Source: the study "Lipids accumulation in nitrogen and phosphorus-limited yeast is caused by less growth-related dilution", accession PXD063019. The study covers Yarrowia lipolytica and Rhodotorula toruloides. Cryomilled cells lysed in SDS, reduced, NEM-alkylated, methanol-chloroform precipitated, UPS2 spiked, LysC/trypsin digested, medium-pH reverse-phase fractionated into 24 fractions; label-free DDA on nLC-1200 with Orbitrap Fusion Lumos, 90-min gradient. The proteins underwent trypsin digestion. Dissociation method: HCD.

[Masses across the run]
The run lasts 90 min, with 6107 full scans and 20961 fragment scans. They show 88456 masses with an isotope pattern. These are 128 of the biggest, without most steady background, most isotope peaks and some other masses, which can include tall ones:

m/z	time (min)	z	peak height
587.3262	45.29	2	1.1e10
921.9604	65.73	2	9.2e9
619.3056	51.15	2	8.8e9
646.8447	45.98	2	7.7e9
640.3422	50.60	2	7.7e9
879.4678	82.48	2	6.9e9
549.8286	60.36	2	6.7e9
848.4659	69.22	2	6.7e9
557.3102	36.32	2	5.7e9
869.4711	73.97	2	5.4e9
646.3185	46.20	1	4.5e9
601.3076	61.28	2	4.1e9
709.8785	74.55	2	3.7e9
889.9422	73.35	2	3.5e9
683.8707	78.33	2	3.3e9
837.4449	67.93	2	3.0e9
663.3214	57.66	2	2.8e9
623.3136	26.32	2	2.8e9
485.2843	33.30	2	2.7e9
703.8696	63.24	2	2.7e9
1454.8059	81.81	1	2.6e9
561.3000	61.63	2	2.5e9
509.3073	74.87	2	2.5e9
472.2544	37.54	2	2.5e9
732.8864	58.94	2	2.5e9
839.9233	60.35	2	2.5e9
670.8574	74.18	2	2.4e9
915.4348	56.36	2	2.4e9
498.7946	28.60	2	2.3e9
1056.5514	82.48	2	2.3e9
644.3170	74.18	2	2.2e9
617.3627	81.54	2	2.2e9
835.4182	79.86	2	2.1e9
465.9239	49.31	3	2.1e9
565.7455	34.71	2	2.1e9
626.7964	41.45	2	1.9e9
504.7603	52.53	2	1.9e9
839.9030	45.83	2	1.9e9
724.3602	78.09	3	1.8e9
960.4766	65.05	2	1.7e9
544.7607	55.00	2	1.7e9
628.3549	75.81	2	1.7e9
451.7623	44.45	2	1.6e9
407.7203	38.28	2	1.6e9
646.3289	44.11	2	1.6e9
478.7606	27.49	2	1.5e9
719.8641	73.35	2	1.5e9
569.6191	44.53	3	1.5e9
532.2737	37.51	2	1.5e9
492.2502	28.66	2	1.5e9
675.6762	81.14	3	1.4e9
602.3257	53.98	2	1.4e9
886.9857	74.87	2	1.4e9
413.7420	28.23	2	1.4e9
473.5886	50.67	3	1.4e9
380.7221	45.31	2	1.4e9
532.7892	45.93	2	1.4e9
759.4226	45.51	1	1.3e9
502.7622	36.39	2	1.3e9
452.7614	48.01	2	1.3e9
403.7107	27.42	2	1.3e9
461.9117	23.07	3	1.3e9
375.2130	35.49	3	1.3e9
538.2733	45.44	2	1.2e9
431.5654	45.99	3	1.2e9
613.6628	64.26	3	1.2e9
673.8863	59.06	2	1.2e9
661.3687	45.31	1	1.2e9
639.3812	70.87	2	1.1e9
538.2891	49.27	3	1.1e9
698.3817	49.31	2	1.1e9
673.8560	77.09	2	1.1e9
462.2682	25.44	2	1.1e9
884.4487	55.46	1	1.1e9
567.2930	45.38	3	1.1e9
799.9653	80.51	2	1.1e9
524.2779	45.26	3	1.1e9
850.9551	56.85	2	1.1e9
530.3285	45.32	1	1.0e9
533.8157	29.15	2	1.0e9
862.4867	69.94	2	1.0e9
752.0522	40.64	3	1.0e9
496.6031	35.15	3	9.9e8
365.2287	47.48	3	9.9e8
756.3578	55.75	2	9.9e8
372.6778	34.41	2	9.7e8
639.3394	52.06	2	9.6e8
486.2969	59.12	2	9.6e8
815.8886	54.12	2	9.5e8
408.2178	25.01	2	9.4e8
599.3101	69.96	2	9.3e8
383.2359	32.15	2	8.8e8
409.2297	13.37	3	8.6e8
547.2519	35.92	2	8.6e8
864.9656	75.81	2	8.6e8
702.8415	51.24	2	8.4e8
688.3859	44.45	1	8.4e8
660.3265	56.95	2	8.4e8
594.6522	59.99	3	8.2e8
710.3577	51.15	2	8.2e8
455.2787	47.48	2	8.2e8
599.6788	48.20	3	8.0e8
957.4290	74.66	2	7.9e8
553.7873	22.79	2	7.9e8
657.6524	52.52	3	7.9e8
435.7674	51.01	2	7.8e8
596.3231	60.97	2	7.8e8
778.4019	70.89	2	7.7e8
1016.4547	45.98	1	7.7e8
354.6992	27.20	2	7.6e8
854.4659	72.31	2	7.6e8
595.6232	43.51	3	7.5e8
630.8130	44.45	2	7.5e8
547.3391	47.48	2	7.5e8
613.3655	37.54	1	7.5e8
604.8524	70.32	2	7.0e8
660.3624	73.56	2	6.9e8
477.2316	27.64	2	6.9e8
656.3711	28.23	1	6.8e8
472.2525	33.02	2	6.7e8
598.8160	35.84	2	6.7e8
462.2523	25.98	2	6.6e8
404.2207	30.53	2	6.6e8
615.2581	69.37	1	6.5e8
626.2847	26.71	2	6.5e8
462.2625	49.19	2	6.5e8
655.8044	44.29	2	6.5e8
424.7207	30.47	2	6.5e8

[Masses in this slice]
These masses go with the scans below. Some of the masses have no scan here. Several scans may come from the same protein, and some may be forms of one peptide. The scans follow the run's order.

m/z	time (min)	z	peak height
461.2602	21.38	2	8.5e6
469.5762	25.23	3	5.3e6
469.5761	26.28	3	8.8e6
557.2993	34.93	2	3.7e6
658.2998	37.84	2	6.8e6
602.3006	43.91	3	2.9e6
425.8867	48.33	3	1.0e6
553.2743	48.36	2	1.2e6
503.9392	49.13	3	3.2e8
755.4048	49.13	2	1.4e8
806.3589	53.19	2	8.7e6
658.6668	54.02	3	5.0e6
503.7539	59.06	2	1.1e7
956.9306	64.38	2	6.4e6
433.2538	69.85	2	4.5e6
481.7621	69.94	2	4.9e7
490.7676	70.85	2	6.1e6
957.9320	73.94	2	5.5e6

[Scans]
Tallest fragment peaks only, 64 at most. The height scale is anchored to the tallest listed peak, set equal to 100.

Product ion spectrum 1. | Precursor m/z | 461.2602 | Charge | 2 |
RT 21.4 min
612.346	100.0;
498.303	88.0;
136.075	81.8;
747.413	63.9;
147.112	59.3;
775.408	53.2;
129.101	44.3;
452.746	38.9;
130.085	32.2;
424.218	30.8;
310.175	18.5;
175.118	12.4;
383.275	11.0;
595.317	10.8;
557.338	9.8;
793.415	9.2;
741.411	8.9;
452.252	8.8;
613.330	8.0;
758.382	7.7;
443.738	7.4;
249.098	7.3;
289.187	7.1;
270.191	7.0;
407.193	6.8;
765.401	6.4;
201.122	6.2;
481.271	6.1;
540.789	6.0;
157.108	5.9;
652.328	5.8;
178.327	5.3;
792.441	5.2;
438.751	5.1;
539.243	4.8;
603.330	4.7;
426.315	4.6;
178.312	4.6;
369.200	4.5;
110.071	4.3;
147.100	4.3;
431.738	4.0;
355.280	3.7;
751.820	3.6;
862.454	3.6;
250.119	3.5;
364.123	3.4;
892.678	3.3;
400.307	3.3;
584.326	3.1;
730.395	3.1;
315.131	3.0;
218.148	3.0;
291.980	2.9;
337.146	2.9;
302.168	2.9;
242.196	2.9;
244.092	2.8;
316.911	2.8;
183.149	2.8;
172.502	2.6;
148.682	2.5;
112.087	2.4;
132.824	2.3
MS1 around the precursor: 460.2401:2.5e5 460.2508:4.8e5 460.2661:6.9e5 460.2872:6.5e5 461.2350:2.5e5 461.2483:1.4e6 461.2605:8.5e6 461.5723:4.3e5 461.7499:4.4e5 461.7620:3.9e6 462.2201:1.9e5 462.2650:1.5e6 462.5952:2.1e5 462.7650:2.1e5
Candidate: RIIDNYK (99%)
Identified fragments: imm R-17 = 112.087, y1-18 = 129.101, y1-17 = 130.085, imm Y = 136.075, y1 = 147.112, a2 = 242.196, b2 = 270.191, y2 = 310.175, a3 = 355.280, b3 = 383.275, y3-17 = 407.193, y3 = 424.218, p-18^2 = 452.252, p-17^2 = 452.746, b4-17 = 481.271, b4 = 498.303, y4 = 539.243, b5-17 = 595.317, b5 = 612.346, y5 = 652.328, a6 = 747.413, b6-17 = 758.382, b6 = 775.408

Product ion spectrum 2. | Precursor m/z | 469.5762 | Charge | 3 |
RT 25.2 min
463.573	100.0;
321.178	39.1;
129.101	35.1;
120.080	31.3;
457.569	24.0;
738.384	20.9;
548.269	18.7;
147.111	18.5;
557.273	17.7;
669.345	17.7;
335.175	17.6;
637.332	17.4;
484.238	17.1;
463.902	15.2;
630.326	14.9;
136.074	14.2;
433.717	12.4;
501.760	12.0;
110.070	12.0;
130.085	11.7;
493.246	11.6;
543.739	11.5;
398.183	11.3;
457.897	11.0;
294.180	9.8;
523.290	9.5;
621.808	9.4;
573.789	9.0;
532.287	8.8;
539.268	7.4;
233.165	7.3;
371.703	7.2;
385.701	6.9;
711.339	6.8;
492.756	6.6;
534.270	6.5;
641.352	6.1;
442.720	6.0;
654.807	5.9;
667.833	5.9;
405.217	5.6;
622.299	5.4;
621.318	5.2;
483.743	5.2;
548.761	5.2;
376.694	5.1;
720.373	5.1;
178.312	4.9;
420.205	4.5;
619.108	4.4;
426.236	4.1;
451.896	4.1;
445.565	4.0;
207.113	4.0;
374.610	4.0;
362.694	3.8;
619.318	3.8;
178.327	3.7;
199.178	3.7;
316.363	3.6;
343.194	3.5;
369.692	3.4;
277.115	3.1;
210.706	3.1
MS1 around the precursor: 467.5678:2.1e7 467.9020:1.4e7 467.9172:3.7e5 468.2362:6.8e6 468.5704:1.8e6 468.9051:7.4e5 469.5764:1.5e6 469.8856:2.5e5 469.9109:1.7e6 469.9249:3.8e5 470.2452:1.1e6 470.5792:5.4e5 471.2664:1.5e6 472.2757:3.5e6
Candidate: FLRDHTNTQFK (99%)
Identified fragments: imm H = 110.070, imm F = 120.080, y1-18 = 129.101, y1-17 = 130.085, y1 = 147.111, a2 = 233.165, y2 = 294.180, b5^2 = 335.175, y6^2 = 369.692, b6-18^2 = 376.694, b6^2 = 385.701, y3-17 = 405.217, b7-18^2 = 433.717, b7^2 = 442.720, p-18^3 = 463.573, p-17^3 = 463.902, b8-18^2 = 484.238, b8^2 = 493.246, y4 = 523.290, b4 = 532.287, b9-18^2 = 548.269, b9-17^2 = 548.761, b9^2 = 557.273, y9^2 = 573.789, y5-18 = 619.318, y10-18^2 = 621.318, b10-18^2 = 621.808, b10-17^2 = 622.299, y10^2 = 630.326, y5 = 637.332, a5 = 641.352, b5 = 669.345, y6-18 = 720.373, y6 = 738.384

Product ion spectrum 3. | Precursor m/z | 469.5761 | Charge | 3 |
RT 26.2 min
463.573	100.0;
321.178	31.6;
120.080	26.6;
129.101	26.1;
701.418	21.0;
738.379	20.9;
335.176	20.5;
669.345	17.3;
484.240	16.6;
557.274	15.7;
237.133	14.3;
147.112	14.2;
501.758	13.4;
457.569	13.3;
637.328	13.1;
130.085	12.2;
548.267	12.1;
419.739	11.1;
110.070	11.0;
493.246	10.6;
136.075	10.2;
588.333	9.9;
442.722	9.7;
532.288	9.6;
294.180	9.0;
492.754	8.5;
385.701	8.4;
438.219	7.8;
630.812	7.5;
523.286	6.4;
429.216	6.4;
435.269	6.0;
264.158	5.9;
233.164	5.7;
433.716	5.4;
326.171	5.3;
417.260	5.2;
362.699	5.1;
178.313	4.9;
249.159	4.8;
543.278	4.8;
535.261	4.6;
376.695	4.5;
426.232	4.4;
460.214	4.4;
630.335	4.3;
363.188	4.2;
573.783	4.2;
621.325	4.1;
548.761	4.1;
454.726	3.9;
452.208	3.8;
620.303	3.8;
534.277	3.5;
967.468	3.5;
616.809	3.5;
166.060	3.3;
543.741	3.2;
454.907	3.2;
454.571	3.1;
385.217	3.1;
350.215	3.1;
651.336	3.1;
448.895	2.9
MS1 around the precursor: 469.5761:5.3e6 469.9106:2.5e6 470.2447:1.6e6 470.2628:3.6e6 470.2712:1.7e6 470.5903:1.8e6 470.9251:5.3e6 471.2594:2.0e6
Same precursor as scan 2. Recurring here: scan 2's b9^2, y1, y2, y4, y5, y6, y9^2 and y10^2.
Candidate: FLRDHTNTQFK (99%)
Identified fragments: imm H = 110.070, imm F = 120.080, y1-18 = 129.101, y1-17 = 130.085, y1 = 147.112, a2 = 233.164, y2 = 294.180, b5-18^2 = 326.171, b5^2 = 335.176, b6-18^2 = 376.695, int(LRD) = 385.217, b6^2 = 385.701, b3 = 417.260, y7-18^2 = 429.216, b7-18^2 = 433.716, y7^2 = 438.219, b7^2 = 442.722, p-18^3 = 463.573, b8-18^2 = 484.240, b8^2 = 493.246, y4 = 523.286, b4 = 532.288, b9-18^2 = 548.267, b9-17^2 = 548.761, b9^2 = 557.274, y9^2 = 573.783, y5-17 = 620.303, y10-18^2 = 621.325, y10^2 = 630.335, b10^2 = 630.812, y5 = 637.328, b5-18 = 651.336, b5 = 669.345, y6 = 738.379, b8-18 = 967.468

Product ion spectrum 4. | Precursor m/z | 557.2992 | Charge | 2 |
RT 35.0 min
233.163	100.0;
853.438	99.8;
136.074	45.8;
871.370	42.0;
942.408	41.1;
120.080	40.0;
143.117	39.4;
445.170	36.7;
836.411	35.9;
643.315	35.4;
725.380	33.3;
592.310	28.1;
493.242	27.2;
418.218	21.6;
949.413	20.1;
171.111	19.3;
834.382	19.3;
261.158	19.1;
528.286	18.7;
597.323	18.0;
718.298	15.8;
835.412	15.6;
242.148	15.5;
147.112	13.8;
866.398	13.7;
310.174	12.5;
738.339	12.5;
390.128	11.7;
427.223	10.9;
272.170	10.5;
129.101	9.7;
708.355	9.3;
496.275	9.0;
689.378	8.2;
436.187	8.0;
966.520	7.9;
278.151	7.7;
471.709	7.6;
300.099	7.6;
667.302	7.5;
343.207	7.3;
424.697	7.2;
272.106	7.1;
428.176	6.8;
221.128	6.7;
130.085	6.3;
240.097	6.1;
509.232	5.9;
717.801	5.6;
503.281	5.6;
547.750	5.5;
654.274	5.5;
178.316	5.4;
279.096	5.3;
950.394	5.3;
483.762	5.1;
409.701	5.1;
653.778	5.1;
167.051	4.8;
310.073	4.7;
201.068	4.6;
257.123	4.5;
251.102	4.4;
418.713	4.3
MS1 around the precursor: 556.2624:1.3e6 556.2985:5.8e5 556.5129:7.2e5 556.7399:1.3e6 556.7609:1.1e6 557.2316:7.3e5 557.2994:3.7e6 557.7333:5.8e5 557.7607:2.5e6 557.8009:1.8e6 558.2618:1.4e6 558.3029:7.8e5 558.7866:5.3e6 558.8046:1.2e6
Candidate: FIQQTSVYK (99%)
Identified fragments: imm F = 120.080, y1-18 = 129.101, y1-17 = 130.085, imm Y = 136.074, y1 = 147.112, a2 = 233.163, int(IQ) = 242.148, int(QQ) = 257.123, b2 = 261.158, y2 = 310.174, y7-18^2 = 418.218, y7-17^2 = 418.713, y7^2 = 427.223, y8^2 = 483.762, y4 = 496.275, y5 = 597.323, y6-17 = 708.355, y6 = 725.380, y7-17 = 836.411, y7 = 853.438, y8 = 966.520

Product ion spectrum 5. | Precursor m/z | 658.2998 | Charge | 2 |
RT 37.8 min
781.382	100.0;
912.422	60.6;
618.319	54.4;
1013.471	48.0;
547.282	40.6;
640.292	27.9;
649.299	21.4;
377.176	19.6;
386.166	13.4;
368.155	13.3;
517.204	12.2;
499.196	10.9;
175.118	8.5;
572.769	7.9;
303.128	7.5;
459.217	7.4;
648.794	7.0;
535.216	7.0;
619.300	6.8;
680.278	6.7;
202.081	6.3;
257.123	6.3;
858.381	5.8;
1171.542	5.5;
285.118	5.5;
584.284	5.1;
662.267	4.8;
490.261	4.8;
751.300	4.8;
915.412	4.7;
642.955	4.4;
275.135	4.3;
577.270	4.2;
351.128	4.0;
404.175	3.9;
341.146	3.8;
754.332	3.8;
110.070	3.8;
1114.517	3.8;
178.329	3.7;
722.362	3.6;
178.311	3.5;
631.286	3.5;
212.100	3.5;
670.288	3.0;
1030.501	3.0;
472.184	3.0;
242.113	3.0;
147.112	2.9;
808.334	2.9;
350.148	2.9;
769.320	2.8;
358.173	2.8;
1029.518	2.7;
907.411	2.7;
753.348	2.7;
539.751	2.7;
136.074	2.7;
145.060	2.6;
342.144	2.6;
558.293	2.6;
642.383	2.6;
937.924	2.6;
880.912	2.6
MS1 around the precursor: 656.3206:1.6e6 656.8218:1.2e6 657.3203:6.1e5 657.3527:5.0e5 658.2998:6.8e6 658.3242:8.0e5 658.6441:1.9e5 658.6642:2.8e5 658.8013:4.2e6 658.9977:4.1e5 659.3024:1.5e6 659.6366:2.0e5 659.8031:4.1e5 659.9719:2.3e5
Candidate: SGGTTMYAGISDR (99%)
Identified fragments: imm Y = 136.074, b2 = 145.060, y1 = 175.118, b3 = 202.081, a4 = 275.135, b4-18 = 285.118, b4 = 303.128, y3 = 377.176, b5-18 = 386.166, b5 = 404.175, y4 = 490.261, b6-18 = 517.204, b6 = 535.216, y5 = 547.282, y11-18^2 = 577.270, y6 = 618.319, p-18^2 = 649.299, b8-18 = 751.300, b8 = 769.320, y7 = 781.382, b9-18 = 808.334, y8 = 912.422, y9 = 1013.471, y10 = 1114.517, y11 = 1171.542

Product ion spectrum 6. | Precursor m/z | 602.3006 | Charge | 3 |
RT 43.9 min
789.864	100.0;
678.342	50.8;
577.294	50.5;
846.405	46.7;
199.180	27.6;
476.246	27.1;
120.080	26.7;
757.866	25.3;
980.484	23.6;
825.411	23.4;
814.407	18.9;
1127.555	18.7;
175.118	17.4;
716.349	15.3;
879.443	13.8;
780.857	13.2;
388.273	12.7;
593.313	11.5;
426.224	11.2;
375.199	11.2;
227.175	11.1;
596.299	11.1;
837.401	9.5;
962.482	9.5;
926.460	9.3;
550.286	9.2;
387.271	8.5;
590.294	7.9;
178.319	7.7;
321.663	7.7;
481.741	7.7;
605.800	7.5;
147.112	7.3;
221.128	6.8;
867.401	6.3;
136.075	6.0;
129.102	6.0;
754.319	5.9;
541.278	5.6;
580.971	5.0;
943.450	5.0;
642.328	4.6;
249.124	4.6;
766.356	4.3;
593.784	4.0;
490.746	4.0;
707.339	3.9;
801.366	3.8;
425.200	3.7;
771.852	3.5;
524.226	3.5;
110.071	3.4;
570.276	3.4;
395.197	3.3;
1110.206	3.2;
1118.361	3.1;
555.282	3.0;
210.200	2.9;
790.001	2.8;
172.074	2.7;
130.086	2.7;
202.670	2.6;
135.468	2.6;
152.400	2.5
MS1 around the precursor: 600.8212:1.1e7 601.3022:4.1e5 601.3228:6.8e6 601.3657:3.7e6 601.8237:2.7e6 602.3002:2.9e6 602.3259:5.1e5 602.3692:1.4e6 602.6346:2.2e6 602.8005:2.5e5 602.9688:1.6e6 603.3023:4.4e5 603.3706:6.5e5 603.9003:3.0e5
Candidate: ILM[+15.9949]ERGYTFTTTAER (99%)
Identified fragments: imm F = 120.080, imm Y = 136.075, y1 = 175.118, a2 = 199.180, int(TF-28) = 221.128, b2 = 227.175, int(TF) = 249.124, y3 = 375.199, y4 = 476.246, b8-18^2 = 481.741, b8^2 = 490.746, b9-18^2 = 555.282, y5 = 577.294, p-64^3 = 580.971, p-18^3 = 596.299, b10-18^2 = 605.800, b5-17 = 642.328, y6 = 678.342, b12-17^2 = 707.339, y12^2 = 716.349, y13-64^2 = 757.866, y13-18^2 = 780.857, y13^2 = 789.864, y14-64^2 = 814.407, y7 = 825.411, y14-18^2 = 837.401, y14^2 = 846.405, b7 = 879.443, y8 = 926.460, b8-18 = 962.482, b8 = 980.484, b9 = 1127.555

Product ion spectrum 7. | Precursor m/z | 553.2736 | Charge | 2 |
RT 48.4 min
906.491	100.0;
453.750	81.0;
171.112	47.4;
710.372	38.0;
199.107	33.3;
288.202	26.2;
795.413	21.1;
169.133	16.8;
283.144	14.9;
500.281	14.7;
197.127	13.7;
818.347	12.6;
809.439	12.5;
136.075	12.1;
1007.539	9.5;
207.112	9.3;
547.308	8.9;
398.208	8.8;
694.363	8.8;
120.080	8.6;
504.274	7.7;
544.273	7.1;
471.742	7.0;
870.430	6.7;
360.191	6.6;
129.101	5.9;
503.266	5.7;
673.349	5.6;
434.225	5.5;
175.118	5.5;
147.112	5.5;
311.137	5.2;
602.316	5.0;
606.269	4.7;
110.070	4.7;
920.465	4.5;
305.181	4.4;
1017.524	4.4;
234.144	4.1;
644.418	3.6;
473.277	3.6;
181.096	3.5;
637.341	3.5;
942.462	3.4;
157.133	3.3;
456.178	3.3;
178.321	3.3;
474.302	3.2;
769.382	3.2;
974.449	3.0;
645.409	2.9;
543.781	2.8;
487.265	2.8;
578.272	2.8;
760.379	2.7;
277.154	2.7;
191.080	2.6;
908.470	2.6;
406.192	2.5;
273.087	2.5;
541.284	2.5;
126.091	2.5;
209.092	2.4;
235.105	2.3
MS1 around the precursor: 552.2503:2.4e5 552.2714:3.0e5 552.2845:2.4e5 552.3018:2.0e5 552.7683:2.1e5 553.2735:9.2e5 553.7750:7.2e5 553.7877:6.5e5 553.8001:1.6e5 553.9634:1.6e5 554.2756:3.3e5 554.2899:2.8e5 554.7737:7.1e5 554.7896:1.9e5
Candidate: YFTGHPDLR (99%)
Identified fragments: imm H = 110.070, imm F = 120.080, imm Y = 136.075, y1 = 175.118, a2 = 283.144, y2 = 288.202, b2 = 311.137, y7^2 = 398.208, y8^2 = 471.742, y4 = 500.281, p-18^2 = 544.273, a5 = 578.272, b5 = 606.269, y5 = 637.341, y6 = 694.363, y7 = 795.413, b7 = 818.347

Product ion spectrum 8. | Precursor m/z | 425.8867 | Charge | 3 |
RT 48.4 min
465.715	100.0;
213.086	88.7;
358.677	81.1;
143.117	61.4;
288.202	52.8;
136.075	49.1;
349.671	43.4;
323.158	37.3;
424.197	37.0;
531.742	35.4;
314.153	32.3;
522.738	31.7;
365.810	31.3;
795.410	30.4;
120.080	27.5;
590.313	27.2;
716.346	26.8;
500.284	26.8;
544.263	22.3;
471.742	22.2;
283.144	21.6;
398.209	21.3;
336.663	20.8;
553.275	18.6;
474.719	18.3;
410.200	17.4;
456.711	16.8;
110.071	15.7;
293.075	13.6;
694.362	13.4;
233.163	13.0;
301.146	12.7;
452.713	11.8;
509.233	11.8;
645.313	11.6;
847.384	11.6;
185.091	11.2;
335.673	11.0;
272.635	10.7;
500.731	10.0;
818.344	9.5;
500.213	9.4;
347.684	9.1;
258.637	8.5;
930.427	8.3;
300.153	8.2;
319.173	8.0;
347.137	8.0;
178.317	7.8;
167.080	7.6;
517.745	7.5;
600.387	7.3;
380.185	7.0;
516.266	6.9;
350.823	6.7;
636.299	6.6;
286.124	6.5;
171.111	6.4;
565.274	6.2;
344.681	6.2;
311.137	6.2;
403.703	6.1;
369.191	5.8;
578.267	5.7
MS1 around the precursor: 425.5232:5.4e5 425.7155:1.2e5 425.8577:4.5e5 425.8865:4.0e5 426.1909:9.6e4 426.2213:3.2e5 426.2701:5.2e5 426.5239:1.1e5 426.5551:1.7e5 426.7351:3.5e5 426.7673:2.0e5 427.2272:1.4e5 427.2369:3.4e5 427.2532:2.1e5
Relative to scan 7, the neutral mass is about 170.11 Da heavier. The two peak together, so the shorter may have broken off the longer in the ion source. Shared peaks include that scan's y2, y4, y6, y7, y7^2 and y8^2.
Candidate: GIYFTGHPDLR (99%)
Identified fragments: imm H = 110.071, imm F = 120.080, imm Y = 136.075, a2 = 143.117, b2 = 171.111, y2 = 288.202, y5^2 = 319.173, y6^2 = 347.684, y7^2 = 398.209, y8^2 = 471.742, y4 = 500.284, y9-18^2 = 544.263, y9^2 = 553.275, y6 = 694.362, y7 = 795.410

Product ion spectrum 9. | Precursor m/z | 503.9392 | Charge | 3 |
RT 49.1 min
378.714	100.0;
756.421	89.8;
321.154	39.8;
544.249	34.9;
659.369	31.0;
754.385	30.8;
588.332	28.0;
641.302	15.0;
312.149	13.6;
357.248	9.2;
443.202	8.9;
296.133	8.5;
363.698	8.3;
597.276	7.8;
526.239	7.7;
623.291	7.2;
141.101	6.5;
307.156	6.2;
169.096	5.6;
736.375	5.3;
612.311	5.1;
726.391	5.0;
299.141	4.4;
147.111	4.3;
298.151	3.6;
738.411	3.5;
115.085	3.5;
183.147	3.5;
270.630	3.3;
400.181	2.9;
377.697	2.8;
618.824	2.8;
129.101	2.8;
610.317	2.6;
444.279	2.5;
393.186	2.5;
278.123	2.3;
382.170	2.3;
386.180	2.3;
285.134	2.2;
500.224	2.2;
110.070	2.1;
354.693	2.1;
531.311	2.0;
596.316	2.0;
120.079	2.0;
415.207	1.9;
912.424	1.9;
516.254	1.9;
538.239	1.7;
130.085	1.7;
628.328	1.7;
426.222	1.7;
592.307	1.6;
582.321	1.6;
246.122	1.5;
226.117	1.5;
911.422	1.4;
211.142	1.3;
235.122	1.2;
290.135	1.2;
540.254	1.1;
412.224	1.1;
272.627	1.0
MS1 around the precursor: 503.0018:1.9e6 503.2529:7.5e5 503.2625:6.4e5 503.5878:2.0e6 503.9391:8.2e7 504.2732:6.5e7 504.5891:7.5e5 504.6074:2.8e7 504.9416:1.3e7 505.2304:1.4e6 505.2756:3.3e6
Candidate: SAHFTPIPAGSSPLK (99%)
Identified fragments: imm H = 110.070, imm F = 120.079, y1-18 = 129.101, y1-17 = 130.085, int(PA-28) = 141.101, y1 = 147.111, int(PA) = 169.096, int(PI-28) = 183.147, int(PI) = 211.142, int(PAG) = 226.117, b5^2 = 272.627, b3-18 = 278.123, int(HF) = 285.134, b3 = 296.133, b6-18^2 = 312.149, b6^2 = 321.154, y3 = 357.248, b7^2 = 377.697, y8^2 = 378.714, int(HFT) = 386.180, int(PAGSS) = 400.181, a4 = 415.207, b8^2 = 426.222, b4 = 443.202, y4 = 444.279, a5 = 516.254, b5-18 = 526.239, y5 = 531.311, b5 = 544.249, y6 = 588.332, b6-18 = 623.291, b6 = 641.302, y7 = 659.369, a7 = 726.391, b7-18 = 736.375, y8-18 = 738.411, b7 = 754.385, y8 = 756.421

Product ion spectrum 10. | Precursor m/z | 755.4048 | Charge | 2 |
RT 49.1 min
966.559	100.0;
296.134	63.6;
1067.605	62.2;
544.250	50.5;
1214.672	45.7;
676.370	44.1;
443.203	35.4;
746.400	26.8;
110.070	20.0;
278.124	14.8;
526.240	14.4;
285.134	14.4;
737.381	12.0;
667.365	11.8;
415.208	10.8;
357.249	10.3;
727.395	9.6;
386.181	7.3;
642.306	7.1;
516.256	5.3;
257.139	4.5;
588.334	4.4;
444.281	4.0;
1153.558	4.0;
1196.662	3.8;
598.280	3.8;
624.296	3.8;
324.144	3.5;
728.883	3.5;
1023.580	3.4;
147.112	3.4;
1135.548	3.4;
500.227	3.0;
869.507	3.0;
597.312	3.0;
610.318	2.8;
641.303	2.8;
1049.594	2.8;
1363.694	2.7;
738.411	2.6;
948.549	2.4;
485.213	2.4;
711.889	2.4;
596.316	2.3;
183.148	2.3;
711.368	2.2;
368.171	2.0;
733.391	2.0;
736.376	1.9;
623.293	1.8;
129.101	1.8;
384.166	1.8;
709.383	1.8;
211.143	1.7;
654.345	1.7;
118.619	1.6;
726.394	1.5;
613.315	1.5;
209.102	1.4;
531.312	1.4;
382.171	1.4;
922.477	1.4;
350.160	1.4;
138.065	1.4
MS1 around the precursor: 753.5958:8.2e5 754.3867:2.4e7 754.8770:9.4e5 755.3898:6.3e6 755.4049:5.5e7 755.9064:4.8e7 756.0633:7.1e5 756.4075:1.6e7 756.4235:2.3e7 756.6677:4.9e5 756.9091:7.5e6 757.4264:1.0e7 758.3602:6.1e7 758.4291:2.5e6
Same neutral mass as scan 9, at another charge and at about the same time. Shared peaks include scan 9's b4, b5, b6, y1, y3, y4, y5 and y6.
Candidate: SAHFTPIPAGSSPLK (99%)
Identified fragments: imm H = 110.070, y1-18 = 129.101, y1 = 147.112, int(PI-28) = 183.148, int(AH) = 209.102, int(PI) = 211.143, int(HF-28) = 257.139, b3-18 = 278.124, int(HF) = 285.134, b3 = 296.134, y3 = 357.249, int(HFT-18) = 368.171, int(HFT) = 386.181, a4 = 415.208, b4 = 443.203, y4 = 444.281, a5 = 516.256, b5-18 = 526.240, y5 = 531.312, b5 = 544.250, y6 = 588.334, b6-18 = 623.293, b6 = 641.303, y13-18^2 = 667.365, y13^2 = 676.370, y14^2 = 711.889, b7-18 = 736.376, y8-18 = 738.411, p-18^2 = 746.400, y9 = 869.507, b9 = 922.477, y10-18 = 948.549, y10 = 966.559, y11-18 = 1049.594, y11 = 1067.605, b12-18 = 1135.548, b12 = 1153.558, y12-18 = 1196.662, y12 = 1214.672, b14 = 1363.694

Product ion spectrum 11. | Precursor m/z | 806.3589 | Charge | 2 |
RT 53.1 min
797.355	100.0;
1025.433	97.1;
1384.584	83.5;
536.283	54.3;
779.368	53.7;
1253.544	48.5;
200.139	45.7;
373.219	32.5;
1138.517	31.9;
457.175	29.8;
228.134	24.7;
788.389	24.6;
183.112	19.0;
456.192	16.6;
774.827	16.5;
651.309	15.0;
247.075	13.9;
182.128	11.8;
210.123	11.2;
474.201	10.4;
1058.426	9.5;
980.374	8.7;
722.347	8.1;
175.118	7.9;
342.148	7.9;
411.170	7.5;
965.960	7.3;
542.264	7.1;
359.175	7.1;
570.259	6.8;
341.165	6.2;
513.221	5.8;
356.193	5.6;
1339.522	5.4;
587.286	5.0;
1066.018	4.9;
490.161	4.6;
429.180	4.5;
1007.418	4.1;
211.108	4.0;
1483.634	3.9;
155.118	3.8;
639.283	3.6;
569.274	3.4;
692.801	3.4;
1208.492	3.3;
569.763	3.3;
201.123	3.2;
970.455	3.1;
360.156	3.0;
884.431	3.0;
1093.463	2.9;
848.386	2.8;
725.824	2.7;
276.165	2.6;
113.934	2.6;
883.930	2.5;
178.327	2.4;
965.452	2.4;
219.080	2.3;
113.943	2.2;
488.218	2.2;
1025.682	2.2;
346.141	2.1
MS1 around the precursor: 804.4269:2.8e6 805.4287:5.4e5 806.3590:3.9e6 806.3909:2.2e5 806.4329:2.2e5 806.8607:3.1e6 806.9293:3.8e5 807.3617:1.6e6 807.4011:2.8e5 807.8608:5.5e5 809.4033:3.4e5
Candidate: QVM[+15.9949]DIC[+125.0477]GADYPTR at M+2 (80%); alternatively QVMDIC[+125.0477]GADYP[+15.9949]TR at M+2 (10%)
Identified fragments (first sequence): y1 = 175.118, a2 = 200.139, b2-18 = 210.123, b2-17 = 211.108, b2 = 228.134, y2 = 276.165, y3-17 = 356.193, y3 = 373.219, int(DIC[+125.0477]) = 457.175, y4 = 536.283, y5 = 651.309, y6 = 722.347, y7 = 779.368, y8 = 1007.418

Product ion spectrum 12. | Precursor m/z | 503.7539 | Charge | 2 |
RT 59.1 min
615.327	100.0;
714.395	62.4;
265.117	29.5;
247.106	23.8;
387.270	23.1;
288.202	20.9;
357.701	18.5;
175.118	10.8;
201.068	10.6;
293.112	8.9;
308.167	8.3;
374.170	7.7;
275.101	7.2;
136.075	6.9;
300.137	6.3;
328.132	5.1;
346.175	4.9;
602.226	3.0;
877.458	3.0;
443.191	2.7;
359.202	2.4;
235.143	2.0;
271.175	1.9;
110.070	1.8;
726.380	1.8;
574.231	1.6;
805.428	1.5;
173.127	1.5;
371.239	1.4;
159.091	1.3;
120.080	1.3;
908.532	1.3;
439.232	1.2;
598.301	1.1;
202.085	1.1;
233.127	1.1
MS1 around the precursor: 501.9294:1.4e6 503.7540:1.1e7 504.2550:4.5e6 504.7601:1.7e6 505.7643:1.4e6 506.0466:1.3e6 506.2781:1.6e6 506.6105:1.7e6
Candidate: EYVC[+125.0477]VLR (99%)
Identified fragments: imm Y = 136.075, y1 = 175.118, a2 = 265.117, y2-17 = 271.175, b2-18 = 275.101, y2 = 288.202, b2 = 293.112, int(VC[+125.0477]-28) = 300.137, y4^2 = 308.167, int(VC[+125.0477]) = 328.132, y5^2 = 357.701, b3-18 = 374.170, y3 = 387.270, y6^2 = 439.232, y4-17 = 598.301, b4-18 = 602.226, y4 = 615.327, y5 = 714.395, y6 = 877.458

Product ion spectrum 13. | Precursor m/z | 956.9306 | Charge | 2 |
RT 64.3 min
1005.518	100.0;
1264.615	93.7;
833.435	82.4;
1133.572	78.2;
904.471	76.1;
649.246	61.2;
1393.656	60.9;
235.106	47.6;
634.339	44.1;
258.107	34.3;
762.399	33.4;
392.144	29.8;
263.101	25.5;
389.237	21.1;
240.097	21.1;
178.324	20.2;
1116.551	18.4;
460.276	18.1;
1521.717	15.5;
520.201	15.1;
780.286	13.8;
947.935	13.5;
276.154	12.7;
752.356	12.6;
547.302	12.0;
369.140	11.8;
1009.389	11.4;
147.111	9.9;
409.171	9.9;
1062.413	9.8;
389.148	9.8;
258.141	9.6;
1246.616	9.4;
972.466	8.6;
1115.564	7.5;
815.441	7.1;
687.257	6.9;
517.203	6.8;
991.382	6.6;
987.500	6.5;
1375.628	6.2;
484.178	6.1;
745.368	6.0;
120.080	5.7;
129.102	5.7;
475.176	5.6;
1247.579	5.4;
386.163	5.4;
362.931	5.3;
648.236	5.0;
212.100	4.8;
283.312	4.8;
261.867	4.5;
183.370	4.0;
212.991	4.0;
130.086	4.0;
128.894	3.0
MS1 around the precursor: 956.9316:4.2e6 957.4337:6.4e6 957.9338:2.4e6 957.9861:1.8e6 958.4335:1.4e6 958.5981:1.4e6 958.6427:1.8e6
Candidate: DFEQEMQTAAQSSALEK (99%)
Identified fragments: imm F = 120.080, y1-18 = 129.102, y1-17 = 130.086, y1 = 147.111, a2 = 235.106, int(EQ-18) = 240.097, int(EQ) = 258.107, y2-18 = 258.141, b2 = 263.101, y2 = 276.154, int(QEM) = 389.148, y3 = 389.237, b3 = 392.144, y4 = 460.276, int(QEMQ) = 517.203, b4 = 520.201, y5 = 547.302, y6 = 634.339, b5 = 649.246, y7-17 = 745.368, y14-18^2 = 752.356, y7 = 762.399, b6 = 780.286, y8 = 833.435, y9 = 904.471, y10-18 = 987.500, b8-18 = 991.382, y10 = 1005.518, b8 = 1009.389, b9-18 = 1062.413, y11-18 = 1115.564, y11-17 = 1116.551, y11 = 1133.572, y12-17 = 1247.579, y12 = 1264.615, y13 = 1393.656, y14 = 1521.717

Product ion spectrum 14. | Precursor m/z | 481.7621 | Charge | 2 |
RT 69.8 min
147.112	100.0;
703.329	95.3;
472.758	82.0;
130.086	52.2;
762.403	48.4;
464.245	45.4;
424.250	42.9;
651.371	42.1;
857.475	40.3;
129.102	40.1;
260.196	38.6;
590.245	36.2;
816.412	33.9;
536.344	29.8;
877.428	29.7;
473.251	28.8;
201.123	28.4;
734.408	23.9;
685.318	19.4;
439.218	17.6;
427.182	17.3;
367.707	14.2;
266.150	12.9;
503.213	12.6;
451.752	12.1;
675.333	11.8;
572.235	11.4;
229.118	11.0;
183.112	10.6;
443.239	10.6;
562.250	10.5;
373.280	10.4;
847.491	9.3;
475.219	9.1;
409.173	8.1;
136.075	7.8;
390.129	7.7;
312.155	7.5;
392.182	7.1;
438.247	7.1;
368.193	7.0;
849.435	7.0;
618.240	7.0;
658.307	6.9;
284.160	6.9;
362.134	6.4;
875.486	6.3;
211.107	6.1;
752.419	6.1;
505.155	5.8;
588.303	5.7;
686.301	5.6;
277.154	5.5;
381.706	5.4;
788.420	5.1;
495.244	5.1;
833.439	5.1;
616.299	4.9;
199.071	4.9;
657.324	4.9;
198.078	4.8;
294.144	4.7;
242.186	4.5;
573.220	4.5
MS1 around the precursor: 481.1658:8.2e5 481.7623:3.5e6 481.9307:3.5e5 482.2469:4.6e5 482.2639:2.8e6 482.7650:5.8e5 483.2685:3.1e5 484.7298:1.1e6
Candidate: DLT[-18.0106]DYLIK (80%); alternatively D[-18.0106]LTDYLIK (10%)
Identified fragments (first sequence): y1-18 = 129.102, y1-17 = 130.086, imm Y = 136.075, y1 = 147.112, int(T[-18.0106]D) = 199.071, a2 = 201.123, b2-18 = 211.107, b2 = 229.118, y2-18 = 242.186, y2 = 260.196, int(YL) = 277.154, a3 = 284.160, b3-18 = 294.144, b3 = 312.155, int(T[-18.0106]DY) = 362.134, y6^2 = 367.707, y3 = 373.280, int(DYL) = 392.182, b4-18 = 409.173, y7^2 = 424.250, b4 = 427.182, p-18^2 = 472.758, p-17^2 = 473.251, int(LT[-18.0106]DY) = 475.219, y4 = 536.344, a5 = 562.250, b5-18 = 572.235, b5 = 590.245, y5 = 651.371, a6 = 675.333, b6-18 = 685.318, b6 = 703.329, y6 = 734.408, a7 = 788.420, b7 = 816.412, y7 = 847.491

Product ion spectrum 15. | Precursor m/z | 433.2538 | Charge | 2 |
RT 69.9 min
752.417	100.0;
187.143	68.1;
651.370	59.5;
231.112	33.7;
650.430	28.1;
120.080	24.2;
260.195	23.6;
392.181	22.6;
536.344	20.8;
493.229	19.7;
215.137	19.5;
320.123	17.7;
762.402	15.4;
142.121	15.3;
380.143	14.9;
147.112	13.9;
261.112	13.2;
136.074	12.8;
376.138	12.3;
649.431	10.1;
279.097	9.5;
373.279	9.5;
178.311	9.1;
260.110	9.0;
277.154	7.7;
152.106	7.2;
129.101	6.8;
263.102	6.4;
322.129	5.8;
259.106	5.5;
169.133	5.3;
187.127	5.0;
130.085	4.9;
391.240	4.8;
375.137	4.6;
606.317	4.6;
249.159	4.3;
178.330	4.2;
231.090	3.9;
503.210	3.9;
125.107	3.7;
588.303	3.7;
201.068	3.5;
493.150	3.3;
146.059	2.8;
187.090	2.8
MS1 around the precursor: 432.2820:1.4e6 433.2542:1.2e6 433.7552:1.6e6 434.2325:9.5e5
Candidate: LTDYLIK (99%)
Identified fragments: y1-18 = 129.101, y1-17 = 130.085, imm Y = 136.074, y1 = 147.112, a2 = 187.143, b2 = 215.137, int(YL-28) = 249.159, y2 = 260.195, int(YL) = 277.154, int(DY) = 279.097, y3 = 373.279, int(TDY) = 380.143, int(DYL) = 392.181, b4 = 493.229, y4 = 536.344, b5-18 = 588.303, b5 = 606.317, y5 = 651.370, y6 = 752.417

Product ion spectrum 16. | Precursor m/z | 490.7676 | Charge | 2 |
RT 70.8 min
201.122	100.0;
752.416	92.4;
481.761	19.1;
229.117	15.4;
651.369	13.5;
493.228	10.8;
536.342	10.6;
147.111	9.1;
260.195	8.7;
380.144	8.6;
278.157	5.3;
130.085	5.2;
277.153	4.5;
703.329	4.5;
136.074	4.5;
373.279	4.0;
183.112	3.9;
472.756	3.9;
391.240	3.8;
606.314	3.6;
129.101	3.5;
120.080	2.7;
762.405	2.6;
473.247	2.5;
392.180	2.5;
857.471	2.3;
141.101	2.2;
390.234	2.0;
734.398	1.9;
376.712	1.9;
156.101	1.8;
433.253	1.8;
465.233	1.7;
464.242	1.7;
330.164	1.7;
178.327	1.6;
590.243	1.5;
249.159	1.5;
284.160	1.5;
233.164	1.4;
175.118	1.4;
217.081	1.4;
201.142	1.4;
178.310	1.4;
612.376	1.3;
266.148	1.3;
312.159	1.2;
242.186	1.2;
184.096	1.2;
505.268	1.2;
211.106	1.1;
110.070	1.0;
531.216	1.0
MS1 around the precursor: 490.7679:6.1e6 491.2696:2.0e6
Compared with scan 15, this peptide measures about 115.03 Da heavier. Recurring here: that scan's y1, y2, y3, y4, y5 and y6. Shifted by that mass: scan 15's b2 to 330.164 (b3 here).
Candidate: DLTDYLIK (99%)
Identified fragments: y1-18 = 129.101, y1-17 = 130.085, imm Y = 136.074, y1 = 147.111, a2 = 201.122, b2-18 = 211.106, int(TD) = 217.081, b2 = 229.117, y2-18 = 242.186, int(YL-28) = 249.159, y2 = 260.195, int(YL) = 277.153, b3 = 330.164, y3 = 373.279, y6^2 = 376.712, int(TDY) = 380.144, int(YLI) = 390.234, int(DYL) = 392.180, y7^2 = 433.253, p-18^2 = 481.761, int(LTDY) = 493.228, y4 = 536.342, b5-18 = 590.243, y5 = 651.369, b6-18 = 703.329, y6-18 = 734.398, y6 = 752.416

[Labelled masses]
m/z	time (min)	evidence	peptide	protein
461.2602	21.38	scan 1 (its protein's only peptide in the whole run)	RIIDNYK	RHTO0S13e05160g1_1 (A0A061BAT8) (rests on one peptide)
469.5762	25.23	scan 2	FLRDHTNTQFK	NADH:ubiquinone oxidoreductase 30kDa subunit domain-containing protein (A0A2S9ZWC2)
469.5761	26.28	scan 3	FLRDHTNTQFK	NADH:ubiquinone oxidoreductase 30kDa subunit domain-containing protein (A0A2S9ZWC2)
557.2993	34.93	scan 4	FIQQTSVYK	NADH:ubiquinone oxidoreductase 30kDa subunit domain-containing protein (A0A2S9ZWC2)
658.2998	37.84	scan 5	SGGTTMYAGISDR	ACT1
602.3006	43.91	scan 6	ILM[+15.9949]ERGYTFTTTAER	ACT1
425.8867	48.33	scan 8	GIYFTGHPDLR	NADH:ubiquinone oxidoreductase 30kDa subunit domain-containing protein (A0A2S9ZWC2)
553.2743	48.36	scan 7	YFTGHPDLR	NADH:ubiquinone oxidoreductase 30kDa subunit domain-containing protein (A0A2S9ZWC2)
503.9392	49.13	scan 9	SAHFTPIPAGSSPLK	H/ACA ribonucleoprotein complex subunit CBF5 (A0A0K3CHP3)
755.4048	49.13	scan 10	SAHFTPIPAGSSPLK	H/ACA ribonucleoprotein complex subunit CBF5 (A0A0K3CHP3)
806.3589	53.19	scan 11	QVM[+15.9949]DIC[+125.0477]GADYPTR at M+2 (site uncertain)	NADH:ubiquinone oxidoreductase 30kDa subunit domain-containing protein (A0A2S9ZWC2)
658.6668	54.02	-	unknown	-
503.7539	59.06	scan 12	EYVC[+125.0477]VLR	H/ACA ribonucleoprotein complex subunit CBF5 (A0A0K3CHP3)
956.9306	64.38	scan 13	DFEQEMQTAAQSSALEK	ACT1
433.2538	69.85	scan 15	LTDYLIK	ACT1
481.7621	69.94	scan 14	DLT[-18.0106]DYLIK (site uncertain)	ACT1
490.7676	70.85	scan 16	DLTDYLIK	ACT1
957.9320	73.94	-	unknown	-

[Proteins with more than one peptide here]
- Scans 2, 3, 4, 7, 8 and 11: 5 peptides of NADH:ubiquinone oxidoreductase 30kDa subunit domain-containing protein (AAT19DRAFT_11702, A0A2S9ZWC2). These scans cover residues 86-94, 112-135 and 188-198 of its 289 residues.
- Scans 5, 6, 13, 14, 15 and 16: 5 peptides of Actin (ACT1, A0A061B6H5). These scans cover residues 184-206, 222-238 and 300-312 of its 375 residues.
- Scans 9, 10 and 12: 2 peptides of H/ACA ribonucleoprotein complex subunit CBF5 (FGENESH: predicted gene_7.403, A0A0K3CHP3). These scans cover residues 40-54 and 126-132 of its 490 residues.